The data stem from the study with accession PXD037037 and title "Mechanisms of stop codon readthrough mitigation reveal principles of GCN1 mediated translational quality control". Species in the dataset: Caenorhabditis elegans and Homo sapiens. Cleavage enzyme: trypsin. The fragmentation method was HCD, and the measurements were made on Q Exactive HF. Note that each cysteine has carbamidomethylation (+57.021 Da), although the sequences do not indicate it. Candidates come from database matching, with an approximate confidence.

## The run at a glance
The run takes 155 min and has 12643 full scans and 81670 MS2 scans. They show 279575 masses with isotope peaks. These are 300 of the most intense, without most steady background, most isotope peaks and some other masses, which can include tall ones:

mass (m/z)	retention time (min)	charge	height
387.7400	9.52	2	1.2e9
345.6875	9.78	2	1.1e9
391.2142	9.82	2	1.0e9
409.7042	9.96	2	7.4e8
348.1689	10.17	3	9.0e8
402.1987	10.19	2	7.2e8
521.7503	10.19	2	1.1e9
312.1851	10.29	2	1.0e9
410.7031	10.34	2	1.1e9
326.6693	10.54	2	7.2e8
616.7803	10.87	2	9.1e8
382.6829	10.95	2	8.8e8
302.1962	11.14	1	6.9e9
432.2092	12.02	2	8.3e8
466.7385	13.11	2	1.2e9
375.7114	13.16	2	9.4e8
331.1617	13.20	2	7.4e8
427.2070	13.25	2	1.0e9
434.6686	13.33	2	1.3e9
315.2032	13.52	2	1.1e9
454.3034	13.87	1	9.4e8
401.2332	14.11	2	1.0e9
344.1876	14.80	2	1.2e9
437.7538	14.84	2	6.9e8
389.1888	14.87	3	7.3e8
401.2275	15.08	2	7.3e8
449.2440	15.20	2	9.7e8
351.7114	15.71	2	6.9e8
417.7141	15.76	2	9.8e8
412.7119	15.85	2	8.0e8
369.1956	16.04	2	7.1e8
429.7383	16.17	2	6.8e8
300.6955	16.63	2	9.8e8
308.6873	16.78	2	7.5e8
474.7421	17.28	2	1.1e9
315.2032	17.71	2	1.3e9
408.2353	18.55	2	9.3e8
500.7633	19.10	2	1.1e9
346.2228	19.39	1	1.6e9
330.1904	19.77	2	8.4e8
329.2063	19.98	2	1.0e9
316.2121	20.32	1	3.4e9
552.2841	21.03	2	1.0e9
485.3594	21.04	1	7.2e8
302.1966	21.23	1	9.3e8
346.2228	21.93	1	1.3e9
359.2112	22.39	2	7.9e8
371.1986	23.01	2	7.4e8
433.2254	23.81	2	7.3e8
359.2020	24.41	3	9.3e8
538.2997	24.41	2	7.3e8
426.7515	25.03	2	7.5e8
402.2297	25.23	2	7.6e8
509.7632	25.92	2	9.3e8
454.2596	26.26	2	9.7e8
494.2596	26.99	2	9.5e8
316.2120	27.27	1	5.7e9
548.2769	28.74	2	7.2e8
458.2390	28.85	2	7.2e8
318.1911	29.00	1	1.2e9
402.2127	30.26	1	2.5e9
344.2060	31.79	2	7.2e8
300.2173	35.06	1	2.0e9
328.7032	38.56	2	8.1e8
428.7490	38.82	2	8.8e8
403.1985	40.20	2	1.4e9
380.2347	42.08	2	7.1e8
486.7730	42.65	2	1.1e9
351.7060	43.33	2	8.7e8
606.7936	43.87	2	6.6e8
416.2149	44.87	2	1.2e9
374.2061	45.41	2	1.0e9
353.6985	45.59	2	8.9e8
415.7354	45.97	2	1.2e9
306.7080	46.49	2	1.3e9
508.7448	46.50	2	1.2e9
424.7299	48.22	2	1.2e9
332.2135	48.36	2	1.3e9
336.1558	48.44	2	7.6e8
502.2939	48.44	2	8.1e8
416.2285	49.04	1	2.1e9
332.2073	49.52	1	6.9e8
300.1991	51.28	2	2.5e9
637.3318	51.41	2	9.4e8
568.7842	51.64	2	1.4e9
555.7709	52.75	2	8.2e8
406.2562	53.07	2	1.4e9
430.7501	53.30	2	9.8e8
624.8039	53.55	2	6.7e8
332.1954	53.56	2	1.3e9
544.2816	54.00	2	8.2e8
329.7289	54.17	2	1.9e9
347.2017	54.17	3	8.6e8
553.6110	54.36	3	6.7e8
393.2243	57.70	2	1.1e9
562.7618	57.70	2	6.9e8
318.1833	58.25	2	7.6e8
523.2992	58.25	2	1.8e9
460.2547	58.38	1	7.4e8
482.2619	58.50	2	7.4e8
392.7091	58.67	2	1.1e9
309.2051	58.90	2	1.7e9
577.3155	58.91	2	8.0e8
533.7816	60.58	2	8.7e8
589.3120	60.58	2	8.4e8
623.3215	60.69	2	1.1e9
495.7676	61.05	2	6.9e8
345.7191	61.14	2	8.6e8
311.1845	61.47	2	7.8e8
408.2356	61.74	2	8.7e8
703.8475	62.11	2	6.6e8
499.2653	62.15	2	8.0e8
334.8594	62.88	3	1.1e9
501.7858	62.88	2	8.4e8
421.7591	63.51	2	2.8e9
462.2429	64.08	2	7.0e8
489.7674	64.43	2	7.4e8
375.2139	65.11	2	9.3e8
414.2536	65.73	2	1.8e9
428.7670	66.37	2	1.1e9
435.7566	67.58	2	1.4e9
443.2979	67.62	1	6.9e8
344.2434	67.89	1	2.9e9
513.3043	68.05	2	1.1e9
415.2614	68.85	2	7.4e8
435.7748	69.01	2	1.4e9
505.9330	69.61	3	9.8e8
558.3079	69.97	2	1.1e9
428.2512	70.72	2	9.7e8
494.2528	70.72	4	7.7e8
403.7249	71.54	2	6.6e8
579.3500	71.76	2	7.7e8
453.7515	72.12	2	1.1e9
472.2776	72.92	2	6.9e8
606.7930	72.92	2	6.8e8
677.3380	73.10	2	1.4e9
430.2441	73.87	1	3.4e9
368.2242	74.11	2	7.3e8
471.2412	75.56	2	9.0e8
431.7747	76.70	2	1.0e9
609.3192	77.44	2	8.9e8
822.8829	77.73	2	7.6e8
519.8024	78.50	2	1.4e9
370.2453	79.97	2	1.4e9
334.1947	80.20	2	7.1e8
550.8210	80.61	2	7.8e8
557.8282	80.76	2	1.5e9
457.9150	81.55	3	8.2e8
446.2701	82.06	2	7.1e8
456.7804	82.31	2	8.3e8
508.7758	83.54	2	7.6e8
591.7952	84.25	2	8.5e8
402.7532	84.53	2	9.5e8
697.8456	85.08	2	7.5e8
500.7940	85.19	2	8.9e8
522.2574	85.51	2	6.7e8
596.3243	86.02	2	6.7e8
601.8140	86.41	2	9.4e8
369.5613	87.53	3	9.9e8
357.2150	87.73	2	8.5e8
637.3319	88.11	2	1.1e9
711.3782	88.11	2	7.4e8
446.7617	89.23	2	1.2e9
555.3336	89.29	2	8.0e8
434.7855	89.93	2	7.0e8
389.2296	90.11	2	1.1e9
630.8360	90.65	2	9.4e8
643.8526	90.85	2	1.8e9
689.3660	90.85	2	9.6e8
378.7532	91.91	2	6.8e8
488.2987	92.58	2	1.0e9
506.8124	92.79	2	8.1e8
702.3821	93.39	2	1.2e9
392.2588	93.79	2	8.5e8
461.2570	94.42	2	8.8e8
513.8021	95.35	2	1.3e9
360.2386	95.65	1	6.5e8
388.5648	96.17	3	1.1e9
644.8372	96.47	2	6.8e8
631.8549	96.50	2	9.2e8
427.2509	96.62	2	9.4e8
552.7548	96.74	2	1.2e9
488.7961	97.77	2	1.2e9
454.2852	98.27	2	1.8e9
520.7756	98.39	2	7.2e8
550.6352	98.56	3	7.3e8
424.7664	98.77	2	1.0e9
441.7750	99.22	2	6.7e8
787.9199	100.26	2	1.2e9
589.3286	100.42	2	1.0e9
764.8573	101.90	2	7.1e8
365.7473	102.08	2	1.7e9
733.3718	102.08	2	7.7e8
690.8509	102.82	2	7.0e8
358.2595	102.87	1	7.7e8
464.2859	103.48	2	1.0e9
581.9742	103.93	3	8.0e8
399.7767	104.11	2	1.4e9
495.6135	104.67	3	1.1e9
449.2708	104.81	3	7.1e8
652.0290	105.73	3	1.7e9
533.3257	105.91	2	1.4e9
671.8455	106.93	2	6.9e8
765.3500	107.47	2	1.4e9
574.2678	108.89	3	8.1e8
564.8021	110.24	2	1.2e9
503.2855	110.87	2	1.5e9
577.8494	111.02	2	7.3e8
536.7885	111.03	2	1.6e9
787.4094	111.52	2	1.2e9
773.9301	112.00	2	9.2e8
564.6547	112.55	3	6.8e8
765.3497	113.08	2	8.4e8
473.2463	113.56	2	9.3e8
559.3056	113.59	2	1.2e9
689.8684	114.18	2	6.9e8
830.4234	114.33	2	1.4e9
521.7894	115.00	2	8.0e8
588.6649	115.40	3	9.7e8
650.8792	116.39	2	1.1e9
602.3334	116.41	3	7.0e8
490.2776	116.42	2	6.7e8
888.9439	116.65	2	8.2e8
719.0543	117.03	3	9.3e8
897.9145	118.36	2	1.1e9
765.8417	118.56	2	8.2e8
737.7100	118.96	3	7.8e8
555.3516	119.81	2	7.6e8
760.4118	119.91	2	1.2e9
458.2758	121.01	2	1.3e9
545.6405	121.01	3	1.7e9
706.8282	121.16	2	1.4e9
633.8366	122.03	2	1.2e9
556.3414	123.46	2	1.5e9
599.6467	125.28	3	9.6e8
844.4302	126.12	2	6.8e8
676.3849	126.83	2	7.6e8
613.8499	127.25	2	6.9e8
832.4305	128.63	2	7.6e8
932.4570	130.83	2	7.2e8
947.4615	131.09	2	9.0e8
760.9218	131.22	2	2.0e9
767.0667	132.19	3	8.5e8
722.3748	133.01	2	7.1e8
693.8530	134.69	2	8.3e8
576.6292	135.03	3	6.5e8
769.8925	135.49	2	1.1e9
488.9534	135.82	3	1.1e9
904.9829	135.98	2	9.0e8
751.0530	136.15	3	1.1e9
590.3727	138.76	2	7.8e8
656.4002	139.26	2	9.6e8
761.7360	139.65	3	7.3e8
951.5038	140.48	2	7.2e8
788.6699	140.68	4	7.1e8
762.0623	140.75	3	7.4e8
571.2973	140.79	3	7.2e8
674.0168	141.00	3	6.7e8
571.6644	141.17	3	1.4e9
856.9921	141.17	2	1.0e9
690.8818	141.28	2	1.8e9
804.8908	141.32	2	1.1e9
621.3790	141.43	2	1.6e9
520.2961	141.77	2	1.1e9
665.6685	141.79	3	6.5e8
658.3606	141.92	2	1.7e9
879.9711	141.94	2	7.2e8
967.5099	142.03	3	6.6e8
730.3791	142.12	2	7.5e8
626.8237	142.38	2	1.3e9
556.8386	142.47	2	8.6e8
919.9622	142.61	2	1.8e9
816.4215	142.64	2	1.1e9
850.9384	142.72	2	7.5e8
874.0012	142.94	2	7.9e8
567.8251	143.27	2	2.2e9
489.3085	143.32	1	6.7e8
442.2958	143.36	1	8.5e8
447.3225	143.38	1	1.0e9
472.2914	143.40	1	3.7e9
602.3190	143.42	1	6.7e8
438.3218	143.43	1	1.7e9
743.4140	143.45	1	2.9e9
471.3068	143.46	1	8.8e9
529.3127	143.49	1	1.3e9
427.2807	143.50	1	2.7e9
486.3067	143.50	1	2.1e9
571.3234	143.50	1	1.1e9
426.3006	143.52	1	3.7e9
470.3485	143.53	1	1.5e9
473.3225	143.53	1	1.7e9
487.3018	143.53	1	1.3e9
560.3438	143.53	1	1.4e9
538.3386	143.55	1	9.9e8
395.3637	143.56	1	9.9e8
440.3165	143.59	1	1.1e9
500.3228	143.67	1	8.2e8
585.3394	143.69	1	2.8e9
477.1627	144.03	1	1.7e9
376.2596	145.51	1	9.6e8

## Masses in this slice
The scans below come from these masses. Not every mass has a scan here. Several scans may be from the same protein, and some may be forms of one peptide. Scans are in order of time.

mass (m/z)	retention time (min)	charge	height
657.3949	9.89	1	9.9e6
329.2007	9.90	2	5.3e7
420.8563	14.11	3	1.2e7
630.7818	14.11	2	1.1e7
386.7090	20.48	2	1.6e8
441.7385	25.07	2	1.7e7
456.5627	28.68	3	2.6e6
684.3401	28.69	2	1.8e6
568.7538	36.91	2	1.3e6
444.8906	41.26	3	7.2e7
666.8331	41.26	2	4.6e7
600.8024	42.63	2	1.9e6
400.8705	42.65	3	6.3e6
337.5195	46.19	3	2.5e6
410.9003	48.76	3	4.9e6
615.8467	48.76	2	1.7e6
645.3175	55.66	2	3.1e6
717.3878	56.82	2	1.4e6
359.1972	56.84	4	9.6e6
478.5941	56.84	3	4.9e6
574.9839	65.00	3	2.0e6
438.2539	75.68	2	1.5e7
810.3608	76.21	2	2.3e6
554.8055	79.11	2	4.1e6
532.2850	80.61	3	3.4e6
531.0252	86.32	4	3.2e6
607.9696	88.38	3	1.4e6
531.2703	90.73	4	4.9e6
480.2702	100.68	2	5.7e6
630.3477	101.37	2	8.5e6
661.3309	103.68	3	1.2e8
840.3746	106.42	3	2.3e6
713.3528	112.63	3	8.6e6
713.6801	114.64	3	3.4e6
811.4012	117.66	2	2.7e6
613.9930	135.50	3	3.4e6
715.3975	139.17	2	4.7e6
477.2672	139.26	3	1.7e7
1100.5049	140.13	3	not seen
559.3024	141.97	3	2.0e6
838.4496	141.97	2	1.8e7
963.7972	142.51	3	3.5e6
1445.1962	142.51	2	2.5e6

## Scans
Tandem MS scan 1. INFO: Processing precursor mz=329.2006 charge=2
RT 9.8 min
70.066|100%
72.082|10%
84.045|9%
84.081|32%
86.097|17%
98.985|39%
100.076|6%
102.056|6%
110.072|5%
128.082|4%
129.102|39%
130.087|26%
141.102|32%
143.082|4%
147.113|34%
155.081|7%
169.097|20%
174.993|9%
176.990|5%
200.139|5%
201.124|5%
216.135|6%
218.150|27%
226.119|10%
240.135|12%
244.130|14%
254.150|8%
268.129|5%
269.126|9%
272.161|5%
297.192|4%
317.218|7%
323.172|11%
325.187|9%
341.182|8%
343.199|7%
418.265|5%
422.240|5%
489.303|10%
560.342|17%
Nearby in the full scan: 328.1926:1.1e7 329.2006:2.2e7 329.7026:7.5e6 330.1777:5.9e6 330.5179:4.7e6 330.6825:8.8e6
Call: TAVAPAK (strong)
Protein: Protein FAM87A (FAM87A, P0C7U9, Homo sapiens)
Peak assignments:
immonium P: 70.066
y1-H2O: 129.102
y1: 147.113
immonium K-NH3: 84.081
AP-CO internal: 141.102
y2: 218.150
y1-NH3: 130.087
AP internal: 169.097
APA internal: 240.135
immonium V: 72.082
b4-H2O: 325.187
b3-H2O: 254.150
b2-H2O: 155.081
b4: 343.199
y2-NH3: 201.124
b3: 272.161
y2-H2O: 200.139
b5-H2O: 422.240
y3-H2O: 297.192

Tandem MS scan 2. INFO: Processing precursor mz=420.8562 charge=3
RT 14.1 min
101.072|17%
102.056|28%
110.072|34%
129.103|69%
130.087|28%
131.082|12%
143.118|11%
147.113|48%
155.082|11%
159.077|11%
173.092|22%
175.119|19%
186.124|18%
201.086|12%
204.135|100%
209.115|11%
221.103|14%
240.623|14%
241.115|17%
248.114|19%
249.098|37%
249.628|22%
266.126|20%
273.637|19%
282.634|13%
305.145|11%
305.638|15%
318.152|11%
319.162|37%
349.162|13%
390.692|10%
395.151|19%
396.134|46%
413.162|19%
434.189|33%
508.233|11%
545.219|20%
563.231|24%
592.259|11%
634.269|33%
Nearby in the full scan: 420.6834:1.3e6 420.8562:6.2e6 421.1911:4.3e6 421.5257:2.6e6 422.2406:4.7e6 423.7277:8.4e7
Call: QHM[Oxidation]LTAEDDGK (very strong)
Protein: Up-regulated in Daf-2 domain-containing protein (pud-1.2, G5EET8)
Peak assignments:
y2: 204.135
y1-H2O: 129.103
y1: 147.113
b3-NH3: 396.134
b2-NH3: 249.098
y3: 319.162
immonium H: 110.072
y4: 434.189
y6: 634.269
y1-NH3: 130.087
immonium E: 102.056
y5: 563.231
TA internal: 173.092
y5-H2O: 545.219
b2: 266.126
b3: 413.162
b2-H2O: 248.114
b3-H2O: 395.151
y2-H2O: 186.124
a1: 101.072
b5-NH3++: 305.638
b3-CH4SO: 349.162
AE internal: 201.086
TA-H2O internal: 155.082
b5-H2O++: 305.145
b4-H2O: 508.233

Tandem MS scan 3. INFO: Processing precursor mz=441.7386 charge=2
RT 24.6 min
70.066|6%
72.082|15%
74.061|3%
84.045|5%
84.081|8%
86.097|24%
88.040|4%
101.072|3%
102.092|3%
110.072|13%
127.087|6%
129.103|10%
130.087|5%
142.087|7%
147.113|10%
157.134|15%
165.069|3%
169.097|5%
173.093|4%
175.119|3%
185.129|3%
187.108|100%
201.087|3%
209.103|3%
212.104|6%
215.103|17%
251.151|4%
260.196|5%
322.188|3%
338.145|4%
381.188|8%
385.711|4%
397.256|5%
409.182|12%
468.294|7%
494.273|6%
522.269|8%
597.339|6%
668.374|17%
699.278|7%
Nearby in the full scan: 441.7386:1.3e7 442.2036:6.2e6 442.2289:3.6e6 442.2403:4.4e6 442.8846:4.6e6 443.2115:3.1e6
Call: DVAEAHLK (very strong)
Protein: 3-dehydrosphinganine reductase (CELE_Y37E11AM.3, U4PBL3)
Peak assignments:
a2: 187.108
immonium L/I: 86.097
y6: 668.374
b2: 215.103
immonium V: 72.082
immonium H: 110.072
AEAH internal: 409.182
y1-H2O: 129.103
y1: 147.113
immonium K-NH3: 84.081
y4: 468.294
y5: 597.339
y1-NH3: 130.087
y3: 397.256
y2: 260.196
immonium E-H2O: 84.045
a1: 88.040
HL internal: 251.151
AE-CO internal: 173.093
EAH internal: 338.145
AH internal: 209.103
AHL internal: 322.188
AE internal: 201.087

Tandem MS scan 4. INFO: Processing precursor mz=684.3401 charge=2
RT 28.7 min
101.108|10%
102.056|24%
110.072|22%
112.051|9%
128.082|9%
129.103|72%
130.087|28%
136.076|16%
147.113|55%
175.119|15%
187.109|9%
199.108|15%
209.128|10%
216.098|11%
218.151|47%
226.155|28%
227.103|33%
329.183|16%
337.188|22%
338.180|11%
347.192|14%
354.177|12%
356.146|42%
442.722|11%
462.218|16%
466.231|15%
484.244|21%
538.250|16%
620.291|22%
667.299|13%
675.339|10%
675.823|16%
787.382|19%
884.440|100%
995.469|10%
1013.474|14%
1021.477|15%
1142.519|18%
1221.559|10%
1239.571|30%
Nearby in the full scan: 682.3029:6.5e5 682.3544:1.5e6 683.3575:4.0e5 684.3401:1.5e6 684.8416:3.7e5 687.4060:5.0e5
Call: KPEEPPVEDEAK (very strong)
Protein: Uncharacterized protein (CELE_Y39G10AR.16, Q95XQ6)
Peak assignments:
y8: 884.440
y1-H2O: 129.103
y1: 147.113
y2: 218.151
PEE internal: 356.146
PE internal: 227.103
y11: 1239.571
y1-NH3: 130.087
b2: 226.155
immonium E: 102.056
y11++: 620.291
b3-H2O: 337.188
b4: 484.244
y7: 787.382
y10: 1142.519
PPVED internal: 538.250
y3-H2O: 329.183
p-NH3++: 675.823
y4: 462.218
PE-CO internal: 199.108
b4-H2O: 466.231
b9: 1021.477
y3: 347.192
y9: 1013.474
y8++: 442.722
a1: 101.108
y9-H2O: 995.469
p-H2O++: 675.339
b2-NH3: 209.128
b11: 1221.559

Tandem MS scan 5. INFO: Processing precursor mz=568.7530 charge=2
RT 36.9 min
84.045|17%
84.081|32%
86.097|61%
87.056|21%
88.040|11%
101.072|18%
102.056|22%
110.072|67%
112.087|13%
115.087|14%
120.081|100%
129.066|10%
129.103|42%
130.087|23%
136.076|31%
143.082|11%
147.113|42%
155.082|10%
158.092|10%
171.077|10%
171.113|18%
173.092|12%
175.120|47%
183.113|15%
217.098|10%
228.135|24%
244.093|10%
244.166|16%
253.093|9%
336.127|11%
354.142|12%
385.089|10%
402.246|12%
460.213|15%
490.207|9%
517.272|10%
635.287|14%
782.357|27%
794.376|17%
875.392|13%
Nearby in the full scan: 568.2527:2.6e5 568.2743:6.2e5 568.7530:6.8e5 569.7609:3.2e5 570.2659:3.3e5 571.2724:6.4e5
Call: FNDNEDNLR (very strong)
Protein: ABC1 atypical kinase-like domain-containing protein (CELE_Y32H12A.7, A0A8S4QBT6)
Peak assignments:
immonium F: 120.081
immonium L/I: 86.097
y1: 175.120
immonium E: 102.056
immonium N: 87.056
immonium E-H2O: 84.045
immonium R-NH3: 112.087
y7: 875.392
y3: 402.246
immonium D: 88.040
y1-NH3: 158.092
y4: 517.272

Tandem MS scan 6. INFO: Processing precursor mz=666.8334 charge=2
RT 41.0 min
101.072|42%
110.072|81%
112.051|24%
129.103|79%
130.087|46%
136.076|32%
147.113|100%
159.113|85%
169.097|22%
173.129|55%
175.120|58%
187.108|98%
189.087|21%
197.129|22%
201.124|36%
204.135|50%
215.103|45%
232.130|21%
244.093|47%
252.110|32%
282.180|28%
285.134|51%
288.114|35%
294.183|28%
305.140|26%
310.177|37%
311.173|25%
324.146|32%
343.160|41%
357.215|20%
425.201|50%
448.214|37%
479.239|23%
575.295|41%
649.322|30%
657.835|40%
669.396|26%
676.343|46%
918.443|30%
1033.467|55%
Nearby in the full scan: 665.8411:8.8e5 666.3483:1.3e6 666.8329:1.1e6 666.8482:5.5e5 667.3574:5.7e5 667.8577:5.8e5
Call: VSIDNQTGSHFK (very strong)
Protein: Up-regulated in Daf-2 domain-containing protein (pud-1.2, G5EET8)
Peak assignments:
y1: 147.113
b2: 187.108
a2: 159.113
immonium H: 110.072
y1-H2O: 129.103
SI-CO internal: 173.129
y9: 1033.467
HF internal: 285.134
y1-NH3: 130.087
y6: 676.343
immonium Q: 101.072
IDN internal: 343.160
y5: 575.295
SI internal: 201.124
y8: 918.443
y2: 294.183
b3-H2O: 282.180
b2-H2O: 169.097

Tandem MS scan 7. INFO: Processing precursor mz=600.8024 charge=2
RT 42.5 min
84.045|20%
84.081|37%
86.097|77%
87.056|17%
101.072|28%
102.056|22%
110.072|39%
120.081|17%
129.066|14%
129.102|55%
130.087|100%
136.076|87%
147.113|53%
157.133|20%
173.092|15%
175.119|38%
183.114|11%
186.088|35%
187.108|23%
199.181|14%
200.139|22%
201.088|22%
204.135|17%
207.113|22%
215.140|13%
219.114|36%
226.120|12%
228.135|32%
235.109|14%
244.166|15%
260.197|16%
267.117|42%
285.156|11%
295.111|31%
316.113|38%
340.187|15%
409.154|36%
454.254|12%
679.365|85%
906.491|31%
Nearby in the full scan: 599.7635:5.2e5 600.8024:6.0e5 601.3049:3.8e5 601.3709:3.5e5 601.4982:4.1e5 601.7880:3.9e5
Call: YMNLPQHAAR (very strong)
Protein: Probable isocitrate dehydrogenase [NAD] subunit alpha, mitochondrial (idha-1, Q93714)
Peak assignments:
immonium Y: 136.076
y6: 679.365
immonium L/I: 86.097
a2: 267.117
immonium H: 110.072
y1: 175.119
b3: 409.154
y8: 906.491
b2: 295.111
immonium Q: 101.072
immonium Q-NH3: 84.045
immonium N: 87.056
y6++: 340.187
y4: 454.254

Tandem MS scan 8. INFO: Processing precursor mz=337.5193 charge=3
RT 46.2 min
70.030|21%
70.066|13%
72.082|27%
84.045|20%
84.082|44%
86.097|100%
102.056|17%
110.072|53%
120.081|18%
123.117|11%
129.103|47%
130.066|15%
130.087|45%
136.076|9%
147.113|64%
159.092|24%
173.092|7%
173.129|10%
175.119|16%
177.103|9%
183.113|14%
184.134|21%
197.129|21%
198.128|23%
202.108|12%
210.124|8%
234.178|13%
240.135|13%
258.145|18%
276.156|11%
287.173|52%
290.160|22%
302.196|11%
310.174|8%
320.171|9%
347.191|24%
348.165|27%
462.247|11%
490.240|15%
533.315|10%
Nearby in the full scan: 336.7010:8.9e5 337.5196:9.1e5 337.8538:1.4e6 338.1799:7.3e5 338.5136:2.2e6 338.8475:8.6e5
Call: QVHWLAEK (strong)
Protein: Phosphoethanolamine N-methyltransferase 1 (pmt-1, Q23552)
Peak assignments:
immonium L/I: 86.097
y1: 147.113
immonium H: 110.072
y1-H2O: 129.103
y1-NH3: 130.087
immonium K-NH3: 84.082
immonium V: 72.082
b3-NH3: 348.165
immonium W: 159.092
y3: 347.191
immonium E-H2O: 84.045
y2-H2O: 258.145
immonium E: 102.056
y2-NH3++: 130.066
y2: 276.156
b2-H2O: 210.124

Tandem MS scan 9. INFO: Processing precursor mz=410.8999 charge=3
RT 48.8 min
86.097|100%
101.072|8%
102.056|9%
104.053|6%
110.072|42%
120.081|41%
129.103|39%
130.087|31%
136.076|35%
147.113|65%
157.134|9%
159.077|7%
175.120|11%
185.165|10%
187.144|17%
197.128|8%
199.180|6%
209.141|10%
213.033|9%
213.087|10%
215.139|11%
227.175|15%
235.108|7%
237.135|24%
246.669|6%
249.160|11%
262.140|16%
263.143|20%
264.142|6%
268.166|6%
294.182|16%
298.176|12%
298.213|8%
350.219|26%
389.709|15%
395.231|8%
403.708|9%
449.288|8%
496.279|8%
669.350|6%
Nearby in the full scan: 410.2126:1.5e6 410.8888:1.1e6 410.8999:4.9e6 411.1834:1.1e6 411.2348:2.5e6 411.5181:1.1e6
Call: LVHVASQTTFK (strong)
Protein: U3 small nucleolar RNA-associated protein 18 homolog (B0280.9, P42000)
Peak assignments:
immonium L/I: 86.097
y1: 147.113
immonium H: 110.072
immonium F: 120.081
y1-H2O: 129.103
y1-NH3: 130.087
b3: 350.219
VH internal: 237.135
y2: 294.182
a2: 185.165
VH-CO internal: 209.141
b4: 449.288
y4: 496.279
y3: 395.231
immonium Q: 101.072
AS internal: 159.077

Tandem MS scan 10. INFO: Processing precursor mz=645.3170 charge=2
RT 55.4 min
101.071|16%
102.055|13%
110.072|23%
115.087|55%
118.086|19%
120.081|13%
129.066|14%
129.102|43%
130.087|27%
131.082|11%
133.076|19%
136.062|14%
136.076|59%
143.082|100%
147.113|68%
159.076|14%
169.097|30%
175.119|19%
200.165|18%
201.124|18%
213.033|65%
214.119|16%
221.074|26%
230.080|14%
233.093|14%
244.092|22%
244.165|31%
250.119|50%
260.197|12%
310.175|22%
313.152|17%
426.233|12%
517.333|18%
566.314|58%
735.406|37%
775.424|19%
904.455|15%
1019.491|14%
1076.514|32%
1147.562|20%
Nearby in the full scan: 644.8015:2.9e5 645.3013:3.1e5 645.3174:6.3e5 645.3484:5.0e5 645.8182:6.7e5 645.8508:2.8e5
Call: AAAGDEEEGSLLK (very strong)
Protein: U3 small nucleolar RNA-associated protein 18 homolog (B0280.9, P42000)
Peak assignments:
b2: 143.082
y1: 147.113
a2: 115.087
y1-H2O: 129.102
y10: 1076.514
y1-NH3: 130.087
AGD internal: 244.092
y7: 775.424
y5: 517.333
b3: 214.119
y8: 904.455
y9: 1019.491
immonium E: 102.055
y2: 260.197

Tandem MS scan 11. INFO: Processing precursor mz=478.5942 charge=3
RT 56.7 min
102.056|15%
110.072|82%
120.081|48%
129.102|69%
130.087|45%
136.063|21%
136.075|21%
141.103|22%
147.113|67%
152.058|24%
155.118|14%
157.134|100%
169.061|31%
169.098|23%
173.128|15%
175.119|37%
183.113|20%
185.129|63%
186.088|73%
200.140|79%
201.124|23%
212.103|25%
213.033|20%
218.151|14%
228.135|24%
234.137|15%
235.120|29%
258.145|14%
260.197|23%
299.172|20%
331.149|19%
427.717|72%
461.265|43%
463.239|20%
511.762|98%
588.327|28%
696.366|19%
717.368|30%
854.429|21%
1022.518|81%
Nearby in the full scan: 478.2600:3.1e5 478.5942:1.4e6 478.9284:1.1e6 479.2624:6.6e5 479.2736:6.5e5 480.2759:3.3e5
Call: IANIPAHEYHIR (very strong)
Protein: Large ribosomal subunit protein bL35m (mrpl-35, Q21454)
Peak assignments:
a2: 157.134
y8++: 511.762
immonium H: 110.072
y8: 1022.518
NI-CO internal: 200.140
AN internal: 186.088
y6++: 427.717
b2: 185.129
y1: 175.119
y5: 717.368
y4: 588.327
NI internal: 228.135
PA internal: 169.098
PA-CO internal: 141.103
y6: 854.429
immonium Y: 136.075
b3: 299.172
y7++: 463.239
immonium E: 102.056

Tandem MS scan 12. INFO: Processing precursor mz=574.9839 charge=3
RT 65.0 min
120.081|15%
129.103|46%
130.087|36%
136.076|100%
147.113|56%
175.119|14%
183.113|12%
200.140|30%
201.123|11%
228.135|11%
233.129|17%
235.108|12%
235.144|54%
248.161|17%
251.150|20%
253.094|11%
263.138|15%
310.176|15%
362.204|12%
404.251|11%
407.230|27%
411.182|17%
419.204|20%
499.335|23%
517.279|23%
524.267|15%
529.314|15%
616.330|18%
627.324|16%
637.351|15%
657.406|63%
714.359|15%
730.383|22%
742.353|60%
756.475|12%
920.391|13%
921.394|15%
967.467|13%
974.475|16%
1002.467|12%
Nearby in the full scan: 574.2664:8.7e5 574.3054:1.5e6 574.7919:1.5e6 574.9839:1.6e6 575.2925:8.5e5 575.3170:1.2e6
Call: IHCLISNEVSAPVRK (very strong)
Protein: Glycogenin-1 (gyg-1, H2KYQ5)
Peak assignments:
y6: 657.406
y1: 147.113
y1-H2O: 129.103
y1-NH3: 130.087
y4: 499.335
b2: 251.150
b3: 411.182
b5-H2O++: 310.176
b4: 524.267
b5: 637.351
b8: 967.467
y7: 756.475

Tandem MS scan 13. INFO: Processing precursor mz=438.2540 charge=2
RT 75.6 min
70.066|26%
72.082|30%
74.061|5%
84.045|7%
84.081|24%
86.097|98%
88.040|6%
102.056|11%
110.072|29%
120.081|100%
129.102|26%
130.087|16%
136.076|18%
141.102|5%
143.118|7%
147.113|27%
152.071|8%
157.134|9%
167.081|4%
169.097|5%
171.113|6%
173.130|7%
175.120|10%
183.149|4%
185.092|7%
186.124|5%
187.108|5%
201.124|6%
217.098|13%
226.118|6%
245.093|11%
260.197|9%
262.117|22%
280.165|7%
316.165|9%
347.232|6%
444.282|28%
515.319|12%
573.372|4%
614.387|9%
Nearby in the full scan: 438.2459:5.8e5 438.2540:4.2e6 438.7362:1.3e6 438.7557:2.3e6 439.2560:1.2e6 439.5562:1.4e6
Call: FNVAPSLK (very strong)
Protein: DnaJ homolog dnj-10 (dnj-10, Q8TA83)
Peak assignments:
immonium F: 120.081
immonium L/I: 86.097
immonium V: 72.082
y4: 444.282
y1: 147.113
y1-H2O: 129.102
immonium P: 70.066
immonium K-NH3: 84.081
b2: 262.117
y1-NH3: 130.087
y5: 515.319
b2-NH3: 245.093
y2: 260.197
y6: 614.387
SL-CO internal: 173.130
PS internal: 185.092
VA-CO internal: 143.118
SL internal: 201.124
y3: 347.232
VA internal: 171.113
AP-CO internal: 141.102
AP internal: 169.097
PS-H2O internal: 167.081

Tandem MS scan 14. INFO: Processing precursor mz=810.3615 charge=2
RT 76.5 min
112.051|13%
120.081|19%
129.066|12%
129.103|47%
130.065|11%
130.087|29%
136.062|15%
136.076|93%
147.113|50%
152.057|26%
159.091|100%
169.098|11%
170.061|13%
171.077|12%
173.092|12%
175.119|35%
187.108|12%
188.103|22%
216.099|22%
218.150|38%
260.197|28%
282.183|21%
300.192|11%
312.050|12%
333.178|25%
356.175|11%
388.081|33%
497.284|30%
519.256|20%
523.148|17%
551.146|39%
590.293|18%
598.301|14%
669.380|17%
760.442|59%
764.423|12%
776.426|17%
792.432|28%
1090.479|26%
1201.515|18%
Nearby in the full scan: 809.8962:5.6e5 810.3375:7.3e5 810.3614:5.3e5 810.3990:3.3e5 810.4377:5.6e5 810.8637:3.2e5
Call: NTWQNEQEAWDAK (very strong)
Protein: Phosphoethanolamine N-methyltransferase 1 (pmt-1, Q23552)
Peak assignments:
immonium W: 159.091
y1: 147.113
y1-H2O: 129.103
y2: 218.150
y1-NH3: 130.087
y9: 1090.479
y3: 333.178
a2: 188.103
b2: 216.099
y4: 519.256
y5: 590.293
y10-NH3: 1201.515

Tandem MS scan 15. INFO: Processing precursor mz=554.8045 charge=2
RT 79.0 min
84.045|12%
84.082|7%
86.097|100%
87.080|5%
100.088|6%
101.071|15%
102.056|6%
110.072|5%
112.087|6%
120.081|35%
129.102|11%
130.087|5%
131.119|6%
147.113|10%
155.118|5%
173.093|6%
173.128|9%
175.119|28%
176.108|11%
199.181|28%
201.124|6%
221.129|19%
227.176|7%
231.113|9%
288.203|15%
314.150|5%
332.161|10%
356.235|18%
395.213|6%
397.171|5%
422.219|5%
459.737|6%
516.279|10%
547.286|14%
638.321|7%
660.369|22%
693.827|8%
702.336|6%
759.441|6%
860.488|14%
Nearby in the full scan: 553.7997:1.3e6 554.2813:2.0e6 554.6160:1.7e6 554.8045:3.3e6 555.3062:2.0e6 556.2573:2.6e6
Call: FTTVLAETAR (very strong)
Protein: Phosphoethanolamine N-methyltransferase 1 (pmt-1, Q23552)
Peak assignments:
immonium L/I: 86.097
immonium F: 120.081
y1: 175.119
y6: 660.369
a2: 221.129
y5: 547.286
y8: 860.488
immonium E-H2O: 84.045
b3-H2O: 332.161
TV-CO internal: 173.128
b2-H2O: 231.113
y7: 759.441
TV internal: 201.124
immonium E: 102.056
TA internal: 173.093
immonium R-NH3: 112.087

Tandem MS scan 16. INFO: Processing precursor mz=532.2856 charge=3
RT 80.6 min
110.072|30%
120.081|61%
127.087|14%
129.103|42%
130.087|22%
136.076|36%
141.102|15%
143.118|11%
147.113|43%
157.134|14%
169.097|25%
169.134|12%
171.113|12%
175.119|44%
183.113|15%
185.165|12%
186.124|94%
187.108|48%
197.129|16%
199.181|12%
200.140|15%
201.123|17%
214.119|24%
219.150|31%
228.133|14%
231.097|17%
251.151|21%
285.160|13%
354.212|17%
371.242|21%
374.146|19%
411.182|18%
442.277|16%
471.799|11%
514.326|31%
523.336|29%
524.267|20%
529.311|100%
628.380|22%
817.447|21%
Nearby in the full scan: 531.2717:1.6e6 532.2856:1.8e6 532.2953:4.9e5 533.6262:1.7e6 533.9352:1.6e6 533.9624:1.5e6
Against scan 12, this peptide measures about 128.09 Da lighter. The peaks in common include scan 12's b2, b3 and b4. Shifted by that mass: that scan's y4 to 371.242 (y3 here), y6 to 529.311 (y5 here), y7 to 628.380 (y6 here).
Call: IHCLISNEVSAPVR (very strong)
Protein: Glycogenin-1 (gyg-1, H2KYQ5)
Peak assignments:
y5: 529.311
y3++: 186.124
y1: 175.119
immonium H: 110.072
y6: 628.380
b2: 251.151
y3: 371.242
b4: 524.267
b3: 411.182
y3-NH3: 354.212
y4: 442.277

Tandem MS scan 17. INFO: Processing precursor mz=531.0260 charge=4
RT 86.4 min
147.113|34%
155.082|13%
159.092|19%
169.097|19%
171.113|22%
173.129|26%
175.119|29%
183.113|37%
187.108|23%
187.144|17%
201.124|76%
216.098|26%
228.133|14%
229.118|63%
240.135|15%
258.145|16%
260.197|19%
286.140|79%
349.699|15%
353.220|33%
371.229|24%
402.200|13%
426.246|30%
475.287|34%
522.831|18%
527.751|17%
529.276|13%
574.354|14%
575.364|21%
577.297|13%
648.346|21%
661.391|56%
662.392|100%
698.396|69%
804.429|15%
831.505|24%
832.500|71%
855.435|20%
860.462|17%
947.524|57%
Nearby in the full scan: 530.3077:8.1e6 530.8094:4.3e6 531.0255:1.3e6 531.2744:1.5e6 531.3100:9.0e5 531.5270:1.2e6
Call: VPGINGDTYVHIPAGTGSHTK (weak)
Protein: DnaJ homolog dnj-10 (dnj-10, Q8TA83), if the peptide is right
Peak assignments:
y1: 147.113
y9: 855.435
y5: 529.276
Likely co-fragmented peptide: LDGLSVSQIK/2 at m/z 530.31, with b2 229.118, y2 260.197, b3 286.140, y4 475.287, y5 574.354, y6 661.391

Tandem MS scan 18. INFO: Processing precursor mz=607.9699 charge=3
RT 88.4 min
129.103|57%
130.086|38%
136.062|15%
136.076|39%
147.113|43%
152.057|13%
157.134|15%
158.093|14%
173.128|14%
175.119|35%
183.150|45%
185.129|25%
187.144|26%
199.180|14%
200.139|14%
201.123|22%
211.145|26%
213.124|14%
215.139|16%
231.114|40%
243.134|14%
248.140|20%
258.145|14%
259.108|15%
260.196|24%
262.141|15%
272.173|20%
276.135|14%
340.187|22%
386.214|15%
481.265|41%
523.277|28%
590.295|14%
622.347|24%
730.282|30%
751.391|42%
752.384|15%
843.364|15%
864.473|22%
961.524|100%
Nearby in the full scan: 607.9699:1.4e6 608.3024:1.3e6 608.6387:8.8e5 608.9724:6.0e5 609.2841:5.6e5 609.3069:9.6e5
Call: QFQDDNIPIEVHNPR (very strong)
Protein: Cleavage and polyadenylation specificity factor subunit 3 (cpsf-3, Q95PY8)
Peak assignments:
y8: 961.524
IP-CO internal: 183.150
y6: 751.391
y8++: 481.265
y1: 175.119
b6-H2O: 730.282
y4: 523.277
IP internal: 211.145
y5: 622.347
PIE internal: 340.187
y7: 864.473
a2: 248.140
y2: 272.173
IE-CO internal: 215.139
b7-H2O: 843.364
y3: 386.214
b2-NH3: 259.108
y4++: 262.141
b2: 276.135
y1-NH3: 158.093
IE internal: 243.134

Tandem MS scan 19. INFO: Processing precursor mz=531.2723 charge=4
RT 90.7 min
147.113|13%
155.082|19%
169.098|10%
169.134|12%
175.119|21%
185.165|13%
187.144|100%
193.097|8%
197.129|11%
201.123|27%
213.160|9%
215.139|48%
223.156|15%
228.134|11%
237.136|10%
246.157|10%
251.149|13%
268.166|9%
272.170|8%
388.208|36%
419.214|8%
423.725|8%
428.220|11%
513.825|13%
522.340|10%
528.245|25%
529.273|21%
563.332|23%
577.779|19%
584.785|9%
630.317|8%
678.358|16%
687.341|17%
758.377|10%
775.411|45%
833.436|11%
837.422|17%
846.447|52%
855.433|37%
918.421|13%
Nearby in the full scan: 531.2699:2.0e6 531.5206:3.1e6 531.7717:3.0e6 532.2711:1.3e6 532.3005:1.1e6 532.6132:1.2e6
Call: VPGIN[Deamidated]GDTYVHIPAGTGSHTK (moderate)
Protein: DnaJ homolog dnj-10 (dnj-10, Q8TA83), if the peptide is right
Peak assignments:
y9: 855.433
y5: 529.273
b11++: 577.779
y9-H2O: 837.422
y7: 687.341
y1: 147.113
b9: 918.421
a2: 169.134
y9++: 428.220
b2: 197.129
y8: 758.377
PGI internal: 268.166
y9-H2O++: 419.214
y6: 630.317

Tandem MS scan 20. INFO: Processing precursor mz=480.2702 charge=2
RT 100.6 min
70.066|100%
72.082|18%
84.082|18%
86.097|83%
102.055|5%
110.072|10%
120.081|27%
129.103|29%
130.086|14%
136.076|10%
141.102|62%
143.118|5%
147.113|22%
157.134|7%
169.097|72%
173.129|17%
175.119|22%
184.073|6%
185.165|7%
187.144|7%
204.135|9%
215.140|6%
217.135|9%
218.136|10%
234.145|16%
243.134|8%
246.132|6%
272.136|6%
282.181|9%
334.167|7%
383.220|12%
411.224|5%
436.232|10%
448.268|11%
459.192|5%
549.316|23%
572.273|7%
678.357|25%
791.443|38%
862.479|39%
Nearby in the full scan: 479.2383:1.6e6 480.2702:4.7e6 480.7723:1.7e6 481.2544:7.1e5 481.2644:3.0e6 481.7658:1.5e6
Call: PALELFNR (very strong)
Protein: COX assembly mitochondrial protein (CELE_F01F1.2, Q19093)
Peak assignments:
immonium P: 70.066
immonium L/I: 86.097
b2: 169.097
a2: 141.102
y7: 862.479
y6: 791.443
immonium F: 120.081
y5: 678.357
y4: 549.316
y1: 175.119
y3: 436.232
b3: 282.181
LE internal: 243.134
y2-NH3: 272.136
LE-CO internal: 215.140
b4: 411.224
immonium E: 102.055

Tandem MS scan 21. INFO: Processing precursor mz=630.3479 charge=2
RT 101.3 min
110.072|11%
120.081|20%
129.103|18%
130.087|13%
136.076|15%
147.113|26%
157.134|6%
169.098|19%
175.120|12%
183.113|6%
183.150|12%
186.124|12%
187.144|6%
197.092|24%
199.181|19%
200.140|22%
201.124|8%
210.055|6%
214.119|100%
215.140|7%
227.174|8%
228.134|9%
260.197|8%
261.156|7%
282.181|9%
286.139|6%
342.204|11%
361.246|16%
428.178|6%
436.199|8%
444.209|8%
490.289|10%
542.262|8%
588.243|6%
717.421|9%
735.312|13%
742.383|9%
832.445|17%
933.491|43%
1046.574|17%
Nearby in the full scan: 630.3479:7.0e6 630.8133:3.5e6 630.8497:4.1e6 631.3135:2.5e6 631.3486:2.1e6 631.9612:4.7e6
Call: VNITDNLETLK (very strong)
Protein: COX assembly mitochondrial protein (CELE_F01F1.2, Q19093)
Peak assignments:
b2: 214.119
y8: 933.491
y1: 147.113
b2-NH3: 197.092
NI-CO internal: 200.140
y1-H2O: 129.103
y9: 1046.574
y7: 832.445
y3: 361.246
y1-NH3: 130.087
a2: 186.124
y4: 490.289
y6: 717.421
NI internal: 228.134
y2: 260.197
NITD internal: 444.209
IT internal: 215.140
IT-CO internal: 187.144

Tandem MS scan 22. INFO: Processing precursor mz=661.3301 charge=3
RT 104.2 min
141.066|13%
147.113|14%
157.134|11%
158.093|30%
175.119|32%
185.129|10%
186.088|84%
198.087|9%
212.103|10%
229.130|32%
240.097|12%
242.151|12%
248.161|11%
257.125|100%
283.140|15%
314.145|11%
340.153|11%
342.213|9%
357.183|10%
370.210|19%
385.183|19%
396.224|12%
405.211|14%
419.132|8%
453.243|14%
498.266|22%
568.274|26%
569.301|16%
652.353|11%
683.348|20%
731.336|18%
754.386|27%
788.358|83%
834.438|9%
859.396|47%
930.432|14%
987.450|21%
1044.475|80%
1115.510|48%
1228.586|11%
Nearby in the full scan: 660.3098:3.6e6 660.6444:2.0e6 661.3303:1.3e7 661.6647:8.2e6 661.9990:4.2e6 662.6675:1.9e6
Call: no confident match

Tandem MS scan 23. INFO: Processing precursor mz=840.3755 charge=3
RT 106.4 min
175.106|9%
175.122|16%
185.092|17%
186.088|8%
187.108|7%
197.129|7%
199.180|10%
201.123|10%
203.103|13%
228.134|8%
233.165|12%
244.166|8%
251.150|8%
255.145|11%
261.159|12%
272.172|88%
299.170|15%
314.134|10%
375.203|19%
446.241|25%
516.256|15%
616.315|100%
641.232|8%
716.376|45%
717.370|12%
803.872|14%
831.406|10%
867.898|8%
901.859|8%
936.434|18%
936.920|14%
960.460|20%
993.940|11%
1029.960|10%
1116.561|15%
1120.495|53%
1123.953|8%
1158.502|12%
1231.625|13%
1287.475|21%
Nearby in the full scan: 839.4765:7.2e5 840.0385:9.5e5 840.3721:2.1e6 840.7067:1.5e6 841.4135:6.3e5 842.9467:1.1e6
Call: TTEEADHQMEDPFRDPFAEPR as its M+1 isotope (very strong)
Protein: EGF-like domain-containing protein (gldi-2, Q7JP80)
Peak assignments:
y10++: 616.315
y2: 272.172
y6: 716.376
b11: 1287.475
y15++: 936.434
b2-H2O: 185.092
y1: 175.122
DPFR internal: 516.256
y9-H2O: 1116.561
y13++: 803.872
b2: 203.103
y10: 1231.625
y19++: 1158.502
y2-NH3: 255.145
y16++: 993.940
y7: 831.406
b3-H2O: 314.134
a2: 175.106
y14++: 867.898
b15++: 901.859
b19++: 1123.953

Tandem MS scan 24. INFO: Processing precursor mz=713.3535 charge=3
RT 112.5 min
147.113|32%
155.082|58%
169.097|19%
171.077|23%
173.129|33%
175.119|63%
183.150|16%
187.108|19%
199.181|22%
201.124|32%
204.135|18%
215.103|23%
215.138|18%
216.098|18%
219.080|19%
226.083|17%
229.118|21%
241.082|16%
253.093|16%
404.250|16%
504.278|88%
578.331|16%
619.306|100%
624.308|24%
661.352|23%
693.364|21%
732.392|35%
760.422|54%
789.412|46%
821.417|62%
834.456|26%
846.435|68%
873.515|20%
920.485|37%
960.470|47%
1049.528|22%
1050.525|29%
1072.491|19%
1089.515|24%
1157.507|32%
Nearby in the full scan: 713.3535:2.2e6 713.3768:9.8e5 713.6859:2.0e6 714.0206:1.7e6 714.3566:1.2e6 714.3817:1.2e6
Call: VDILHDQVEENGGLDSLER (very strong)
Protein: Importin subunit alpha-2 (ima-2, P91276)
Peak assignments:
y5: 619.306
y4: 504.278
y8: 846.435
y1: 175.119
b7: 821.417
y9: 960.470
y7: 789.412
b8: 920.485
y6: 732.392
SL-CO internal: 173.129
SL internal: 201.124
b9 iso1: 1050.525
y10: 1089.515
b2: 215.103
b9: 1049.528
DI internal: 229.118
b6: 693.364
y10-NH3: 1072.491
a2: 187.108
b5: 578.331
HD internal: 253.093

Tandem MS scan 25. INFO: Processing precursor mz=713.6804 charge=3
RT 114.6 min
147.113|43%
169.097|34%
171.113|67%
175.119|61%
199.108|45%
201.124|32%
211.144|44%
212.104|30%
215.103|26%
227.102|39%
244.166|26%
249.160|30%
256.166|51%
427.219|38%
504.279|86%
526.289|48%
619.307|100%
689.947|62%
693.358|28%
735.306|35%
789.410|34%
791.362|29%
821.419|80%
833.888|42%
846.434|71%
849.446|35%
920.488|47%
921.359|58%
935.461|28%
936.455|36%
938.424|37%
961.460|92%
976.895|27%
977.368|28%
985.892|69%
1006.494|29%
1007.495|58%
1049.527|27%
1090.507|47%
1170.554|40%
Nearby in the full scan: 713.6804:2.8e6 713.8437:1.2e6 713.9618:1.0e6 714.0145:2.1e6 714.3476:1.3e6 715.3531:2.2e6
Compared with scan 24, this peptide measures about 0.98 Da heavier. Recurring here: that scan's b7, b8, b9, y1, y4, y5, y7 and y8. Shifted by that mass: scan 24's y9 to 961.460, y10 to 1090.507.
Call: VDILHDQVEEN[Deamidated]GGLDSLER (very strong)
Protein: Importin subunit alpha-2 (ima-2, P91276)
Peak assignments:
y5: 619.307
y9: 961.460
y4: 504.279
b7: 821.419
y8: 846.434
y1: 175.119
y10: 1090.507
b8: 920.488
y7: 789.410
b6: 693.358
b9: 1049.527
b2: 215.103

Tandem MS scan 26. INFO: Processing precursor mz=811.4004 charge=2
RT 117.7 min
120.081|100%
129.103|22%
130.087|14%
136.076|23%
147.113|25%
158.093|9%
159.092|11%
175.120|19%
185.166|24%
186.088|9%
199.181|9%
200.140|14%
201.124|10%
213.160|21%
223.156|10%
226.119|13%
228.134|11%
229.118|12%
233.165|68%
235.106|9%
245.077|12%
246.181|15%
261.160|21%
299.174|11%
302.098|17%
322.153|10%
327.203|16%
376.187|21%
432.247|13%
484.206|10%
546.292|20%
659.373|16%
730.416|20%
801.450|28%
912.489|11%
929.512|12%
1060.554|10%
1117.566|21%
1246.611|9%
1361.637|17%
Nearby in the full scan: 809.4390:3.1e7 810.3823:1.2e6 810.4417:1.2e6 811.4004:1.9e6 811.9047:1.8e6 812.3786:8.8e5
Call: FLDEGMQAALNGEVK (very strong)
Protein: MItoGuArdin homolog (miga-1, Q21096)
Peak assignments:
immonium F: 120.081
a2: 233.165
y8: 801.450
y1: 147.113
y1-H2O: 129.103
b2: 261.160
y11: 1117.566
b3: 376.187
y5: 546.292
y7: 730.416
DEG internal: 302.098
y13: 1361.637
y6: 659.373
y2: 246.181
y1-NH3: 130.087
LN-CO internal: 200.140
y4: 432.247
LD internal: 229.118
y9: 929.512
DE internal: 245.077
LN internal: 228.134
y9-NH3: 912.489
ALN internal: 299.174
y10: 1060.554
LD-CO internal: 201.124
y12: 1246.611

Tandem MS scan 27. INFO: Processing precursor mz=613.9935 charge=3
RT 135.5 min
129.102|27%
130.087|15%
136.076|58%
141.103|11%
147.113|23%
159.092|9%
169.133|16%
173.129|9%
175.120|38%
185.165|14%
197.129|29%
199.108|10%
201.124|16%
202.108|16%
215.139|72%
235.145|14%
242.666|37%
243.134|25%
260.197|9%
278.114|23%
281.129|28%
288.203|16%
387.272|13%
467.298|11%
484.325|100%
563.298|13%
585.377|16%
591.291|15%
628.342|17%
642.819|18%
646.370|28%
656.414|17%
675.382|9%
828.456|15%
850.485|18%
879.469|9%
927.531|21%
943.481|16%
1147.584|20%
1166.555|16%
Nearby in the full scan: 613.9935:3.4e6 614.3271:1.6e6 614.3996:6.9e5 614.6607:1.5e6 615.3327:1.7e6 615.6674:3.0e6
Call: ELLSLHGFN[Deamidated]GDATPVIR (very strong)
Protein: protein-synthesizing GTPase (tufm-2, G5EDF5)
Peak assignments:
y4: 484.325
a2: 215.139
y1: 175.120
y4++: 242.666
PV internal: 197.129
b2: 243.134
y11: 1147.584
y12++: 642.819
y6: 656.414
PV-CO internal: 169.133
y2: 288.203
y5: 585.377
y9: 943.481
b11-H2O: 1166.555
LS internal: 201.124
y8: 828.456
y3: 387.272
y4-NH3: 467.298
TP internal: 199.108
b8-H2O: 879.469
LS-CO internal: 173.129
b6-H2O: 675.382

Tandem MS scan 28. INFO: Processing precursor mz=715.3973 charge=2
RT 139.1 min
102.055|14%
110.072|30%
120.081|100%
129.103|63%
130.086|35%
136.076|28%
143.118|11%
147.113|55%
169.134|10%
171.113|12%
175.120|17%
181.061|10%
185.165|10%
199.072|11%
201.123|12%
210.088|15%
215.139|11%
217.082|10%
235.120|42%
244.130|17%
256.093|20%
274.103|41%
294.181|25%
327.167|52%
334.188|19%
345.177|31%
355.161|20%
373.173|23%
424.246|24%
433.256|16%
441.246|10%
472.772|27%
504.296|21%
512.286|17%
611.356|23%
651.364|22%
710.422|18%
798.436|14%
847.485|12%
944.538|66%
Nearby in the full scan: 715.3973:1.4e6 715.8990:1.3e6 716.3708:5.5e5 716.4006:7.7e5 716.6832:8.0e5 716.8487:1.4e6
Call: ESGVLPHVVAFFK (very strong)
Protein: Importin subunit alpha-2 (ima-2, P91276)
Peak assignments:
immonium F: 120.081
y8: 944.538
y1-H2O: 129.103
y1: 147.113
PH internal: 235.120
b3: 274.103
y1-NH3: 130.086
a4: 345.177
immonium H: 110.072
y8++: 472.772
y2: 294.181
y7++: 424.246
y5: 611.356
b4: 373.173
PHVVAF internal: 651.364
PHVVA internal: 504.296
b4-H2O: 355.161
b3-H2O: 256.093
PHV internal: 334.188
y6: 710.422
SGV internal: 244.130
y4: 512.286
PHVV internal: 433.256
a1: 102.055
y7: 847.485
VA internal: 171.113
VA-CO internal: 143.118
b2-H2O: 199.072
y3: 441.246
b2: 217.082

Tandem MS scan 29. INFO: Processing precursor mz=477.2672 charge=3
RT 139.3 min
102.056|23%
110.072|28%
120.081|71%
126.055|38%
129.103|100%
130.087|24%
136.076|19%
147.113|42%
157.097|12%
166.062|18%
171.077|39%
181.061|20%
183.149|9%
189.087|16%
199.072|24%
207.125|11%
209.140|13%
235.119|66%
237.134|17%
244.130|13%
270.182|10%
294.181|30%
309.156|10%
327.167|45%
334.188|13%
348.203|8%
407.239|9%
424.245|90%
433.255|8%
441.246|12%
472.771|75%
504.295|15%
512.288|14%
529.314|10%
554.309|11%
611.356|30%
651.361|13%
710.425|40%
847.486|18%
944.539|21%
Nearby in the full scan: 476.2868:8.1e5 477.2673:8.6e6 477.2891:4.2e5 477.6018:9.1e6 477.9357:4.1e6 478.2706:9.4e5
Same neutral mass as scan 28, in a different charge state and at about the same time. Shared peaks include scan 28's y3, y4, y5, y6, y7, y7++, y8 and y8++.
Call: ESGVLPHVVAFFK (very strong)
Protein: Importin subunit alpha-2 (ima-2, P91276)
Peak assignments:
y1-H2O: 129.103
y7++: 424.245
y8++: 472.771
immonium F: 120.081
PH internal: 235.119
y1: 147.113
y6: 710.425
y2: 294.181
y5: 611.356
immonium H: 110.072
b2-H2O: 199.072
y1-NH3: 130.087
a1: 102.056
y8: 944.539
y7: 847.486
HV internal: 237.134
a2: 189.087
PHVVA internal: 504.295
y4: 512.288
PHVVAF internal: 651.361
PHV internal: 334.188
HV-CO internal: 209.140
SGV internal: 244.130
GV internal: 157.097
y3: 441.246
PH-CO internal: 207.125
y9++: 529.314
GVL internal: 270.182
HVVA internal: 407.239
LPH internal: 348.203
PHVV internal: 433.255

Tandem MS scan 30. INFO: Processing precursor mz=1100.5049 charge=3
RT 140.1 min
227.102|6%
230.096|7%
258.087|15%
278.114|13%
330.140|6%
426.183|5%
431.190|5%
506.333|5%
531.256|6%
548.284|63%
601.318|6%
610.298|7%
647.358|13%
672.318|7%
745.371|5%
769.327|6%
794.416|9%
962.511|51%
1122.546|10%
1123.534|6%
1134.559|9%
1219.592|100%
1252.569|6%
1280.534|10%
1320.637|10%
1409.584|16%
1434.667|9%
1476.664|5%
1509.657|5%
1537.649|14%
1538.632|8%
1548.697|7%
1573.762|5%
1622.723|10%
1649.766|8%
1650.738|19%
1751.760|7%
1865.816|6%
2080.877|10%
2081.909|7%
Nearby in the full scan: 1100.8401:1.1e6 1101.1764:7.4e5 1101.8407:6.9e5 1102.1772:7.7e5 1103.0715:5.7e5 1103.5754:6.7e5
Call: YNADSETDREVEQITNNTPCPAFVPFER (very strong)
Protein: Glycogenin-1 (gyg-1, H2KYQ5)
Peak assignments:
y10: 1219.592
y4: 548.284
y8: 962.511
b14: 1650.738
b12: 1409.584
b13: 1537.649
y5: 647.358
b2: 278.114
b11: 1280.534
a14: 1622.723
y9: 1122.546
b18: 2080.877
y11: 1320.637
y12: 1434.667
y6: 794.416
y14: 1649.766
y13: 1548.697
y10++: 610.298
PCPAFV internal: 672.318
b15: 1751.760
b13++: 769.327
b16: 1865.816
TNN internal: 330.140
y4-NH3: 531.256
TNNT internal: 431.190
PCPA internal: 426.183

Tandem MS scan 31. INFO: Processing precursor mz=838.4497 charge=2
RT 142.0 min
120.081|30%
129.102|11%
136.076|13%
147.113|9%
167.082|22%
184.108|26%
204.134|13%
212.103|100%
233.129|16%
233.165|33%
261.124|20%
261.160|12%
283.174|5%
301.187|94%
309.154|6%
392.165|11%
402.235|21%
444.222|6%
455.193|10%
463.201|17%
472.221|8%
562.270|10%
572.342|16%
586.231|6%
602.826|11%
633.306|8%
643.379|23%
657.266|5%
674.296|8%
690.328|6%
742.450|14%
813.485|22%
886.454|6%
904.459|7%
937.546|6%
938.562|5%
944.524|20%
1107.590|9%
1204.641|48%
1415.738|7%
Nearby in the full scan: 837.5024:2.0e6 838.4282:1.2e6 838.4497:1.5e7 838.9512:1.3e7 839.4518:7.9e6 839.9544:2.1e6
Call: IFPNPYMAVAGLTPGK (very strong)
Protein: Galectin (lec-5, G5EFI4)
Peak assignments:
PN internal: 212.103
y3: 301.187
y12: 1204.641
a2: 233.165
immonium F: 120.081
PN-CO internal: 184.108
y7: 643.379
y9: 813.485
y4: 402.235
PY internal: 261.124
y10: 944.524
PYMA internal: 463.201
y6: 572.342
PY-CO internal: 233.129
y8: 742.450
immonium Y: 136.076
y2: 204.134
b2: 261.160
y12++: 602.826
PYM internal: 392.165
y1-H2O: 129.102
PYMAV internal: 562.270
y1: 147.113
y11: 1107.590
PYMAVA internal: 633.306
PNPYMA internal: 674.296
PNPY internal: 472.221
y14: 1415.738
PNP internal: 309.154

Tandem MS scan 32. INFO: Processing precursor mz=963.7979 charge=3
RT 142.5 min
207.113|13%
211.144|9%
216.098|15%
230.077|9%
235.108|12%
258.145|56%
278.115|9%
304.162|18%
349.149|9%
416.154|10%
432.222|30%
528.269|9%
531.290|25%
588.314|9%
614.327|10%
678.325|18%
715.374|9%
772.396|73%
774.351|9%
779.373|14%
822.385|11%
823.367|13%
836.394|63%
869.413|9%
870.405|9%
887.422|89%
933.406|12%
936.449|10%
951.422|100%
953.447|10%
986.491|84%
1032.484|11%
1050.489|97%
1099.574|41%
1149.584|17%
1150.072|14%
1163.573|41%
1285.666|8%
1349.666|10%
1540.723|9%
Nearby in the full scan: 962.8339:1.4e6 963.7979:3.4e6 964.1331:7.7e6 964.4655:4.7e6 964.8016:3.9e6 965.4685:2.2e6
Call: SVAYNTGFLTTGVDNWLVDGTM[Oxidation]VQER (strong)
Protein: Up-regulated in Daf-2 domain-containing protein (pud-1.2, G5EET8)
Peak assignments:
y8: 951.422
y9: 1050.489
y8-CH4SO: 887.422
y9-CH4SO: 986.491
y7-CH4SO: 772.396
y7: 836.394
b3: 258.145
y10: 1163.573
y10-CH4SO: 1099.574
y3: 432.222
y4: 531.290
y5: 678.325
y2: 304.162
NT internal: 216.098
y6: 779.373
AY-CO internal: 207.113
b8-NH3: 823.367
y8-H2O: 933.406
AY internal: 235.108
b8-H2O: 822.385
y9-H2O: 1032.484
y5-CH4SO: 614.327
y11: 1349.666
DNW internal: 416.154
b9-NH3: 936.449
y6-CH4SO: 715.374
YN internal: 278.115
AYN internal: 349.149
b15: 1540.723
DN internal: 230.077

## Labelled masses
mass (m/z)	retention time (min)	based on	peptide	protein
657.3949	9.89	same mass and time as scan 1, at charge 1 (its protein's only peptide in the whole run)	TAVAPAK	FAM87A (rests on one peptide)
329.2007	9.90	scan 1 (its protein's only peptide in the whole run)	TAVAPAK	FAM87A (rests on one peptide)
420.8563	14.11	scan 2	QHM[Oxidation]LTAEDDGK	pud-1.2
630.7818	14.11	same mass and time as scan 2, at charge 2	QHM[Oxidation]LTAEDDGK	pud-1.2
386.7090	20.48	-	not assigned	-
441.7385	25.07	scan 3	DVAEAHLK	3-dehydrosphinganine reductase (U4PBL3)
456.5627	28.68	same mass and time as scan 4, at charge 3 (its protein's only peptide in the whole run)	KPEEPPVEDEAK	Uncharacterized protein (Q95XQ6) (rests on one peptide)
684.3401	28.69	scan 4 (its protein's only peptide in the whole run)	KPEEPPVEDEAK	Uncharacterized protein (Q95XQ6) (rests on one peptide)
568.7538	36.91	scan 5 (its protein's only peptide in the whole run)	FNDNEDNLR	ABC1 atypical kinase-like domain-containing protein (A0A8S4QBT6) (rests on one peptide)
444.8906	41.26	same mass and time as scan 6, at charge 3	VSIDNQTGSHFK	pud-1.2
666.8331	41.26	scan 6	VSIDNQTGSHFK	pud-1.2
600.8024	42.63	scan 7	YMNLPQHAAR	idha-1
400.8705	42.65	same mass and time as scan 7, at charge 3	YMNLPQHAAR	idha-1
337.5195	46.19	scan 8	QVHWLAEK	pmt-1
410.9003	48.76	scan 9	LVHVASQTTFK	B0280.9
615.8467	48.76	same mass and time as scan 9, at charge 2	LVHVASQTTFK	B0280.9
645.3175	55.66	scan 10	AAAGDEEEGSLLK	B0280.9
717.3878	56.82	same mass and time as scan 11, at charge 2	IANIPAHEYHIR	mrpl-35
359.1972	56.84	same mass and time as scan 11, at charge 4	IANIPAHEYHIR	mrpl-35
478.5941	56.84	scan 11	IANIPAHEYHIR	mrpl-35
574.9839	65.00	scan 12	IHCLISNEVSAPVRK	gyg-1
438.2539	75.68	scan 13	FNVAPSLK	dnj-10
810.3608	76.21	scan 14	NTWQNEQEAWDAK	pmt-1
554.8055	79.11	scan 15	FTTVLAETAR	pmt-1
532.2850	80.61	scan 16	IHCLISNEVSAPVR	gyg-1
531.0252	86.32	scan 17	VPGINGDTYVHIPAGTGSHTK (uncertain)	dnj-10, if the peptide is right
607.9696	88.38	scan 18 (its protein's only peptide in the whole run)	QFQDDNIPIEVHNPR	cpsf-3 (rests on one peptide)
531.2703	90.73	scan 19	VPGIN[Deamidated]GDTYVHIPAGTGSHTK (uncertain)	dnj-10, if the peptide is right
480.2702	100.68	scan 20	PALELFNR	COX assembly mitochondrial protein (Q19093)
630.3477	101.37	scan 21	VNITDNLETLK	COX assembly mitochondrial protein (Q19093)
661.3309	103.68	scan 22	not assigned	-
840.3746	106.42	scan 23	TTEEADHQMEDPFRDPFAEPR as its M+1 isotope	gldi-2
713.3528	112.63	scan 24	VDILHDQVEENGGLDSLER	ima-2
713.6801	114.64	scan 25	VDILHDQVEEN[Deamidated]GGLDSLER	ima-2
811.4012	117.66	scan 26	FLDEGMQAALNGEVK	miga-1
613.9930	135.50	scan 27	ELLSLHGFN[Deamidated]GDATPVIR	tufm-2
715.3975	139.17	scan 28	ESGVLPHVVAFFK	ima-2
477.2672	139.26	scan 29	ESGVLPHVVAFFK	ima-2
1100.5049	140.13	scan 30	YNADSETDREVEQITNNTPCPAFVPFER	gyg-1
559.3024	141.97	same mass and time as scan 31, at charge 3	IFPNPYMAVAGLTPGK	lec-5
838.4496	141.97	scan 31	IFPNPYMAVAGLTPGK	lec-5
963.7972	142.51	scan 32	SVAYNTGFLTTGVDNWLVDGTM[Oxidation]VQER	pud-1.2
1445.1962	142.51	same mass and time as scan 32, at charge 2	SVAYNTGFLTTGVDNWLVDGTM[Oxidation]VQER	pud-1.2

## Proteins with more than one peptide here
- Scans 2, 6 and 32: 3 peptides of Up-regulated in Daf-2 domain-containing protein (pud-1.2, G5EET8). These scans cover residues 17-28, 59-84 and 114-124 of its 151 residues.
- Scans 8, 14 and 15: 3 peptides of Phosphoethanolamine N-methyltransferase 1 (pmt-1, Q23552). These scans cover residues 79-88, 239-246 and 267-279 of its 475 residues.
- Scans 9 and 10: 2 peptides of U3 small nucleolar RNA-associated protein 18 homolog (B0280.9, P42000). These scans cover residues 75-87 and 375-385 of its 429 residues.
- Scans 12, 16 and 30: 3 peptides of Glycogenin-1 (gyg-1, H2KYQ5). These scans cover residues 34-48 and 358-385 of its 429 residues.
- Scans 20 and 21: 2 peptides of COX assembly mitochondrial protein (CELE_F01F1.2, Q19093). These scans cover residues 6-16 and 103-110 of its 161 residues.
- Scans 24, 25, 28 and 29: 2 peptides of Importin subunit alpha-2 (ima-2, P91276). These scans cover residues 301-313 and 469-487 of its 531 residues.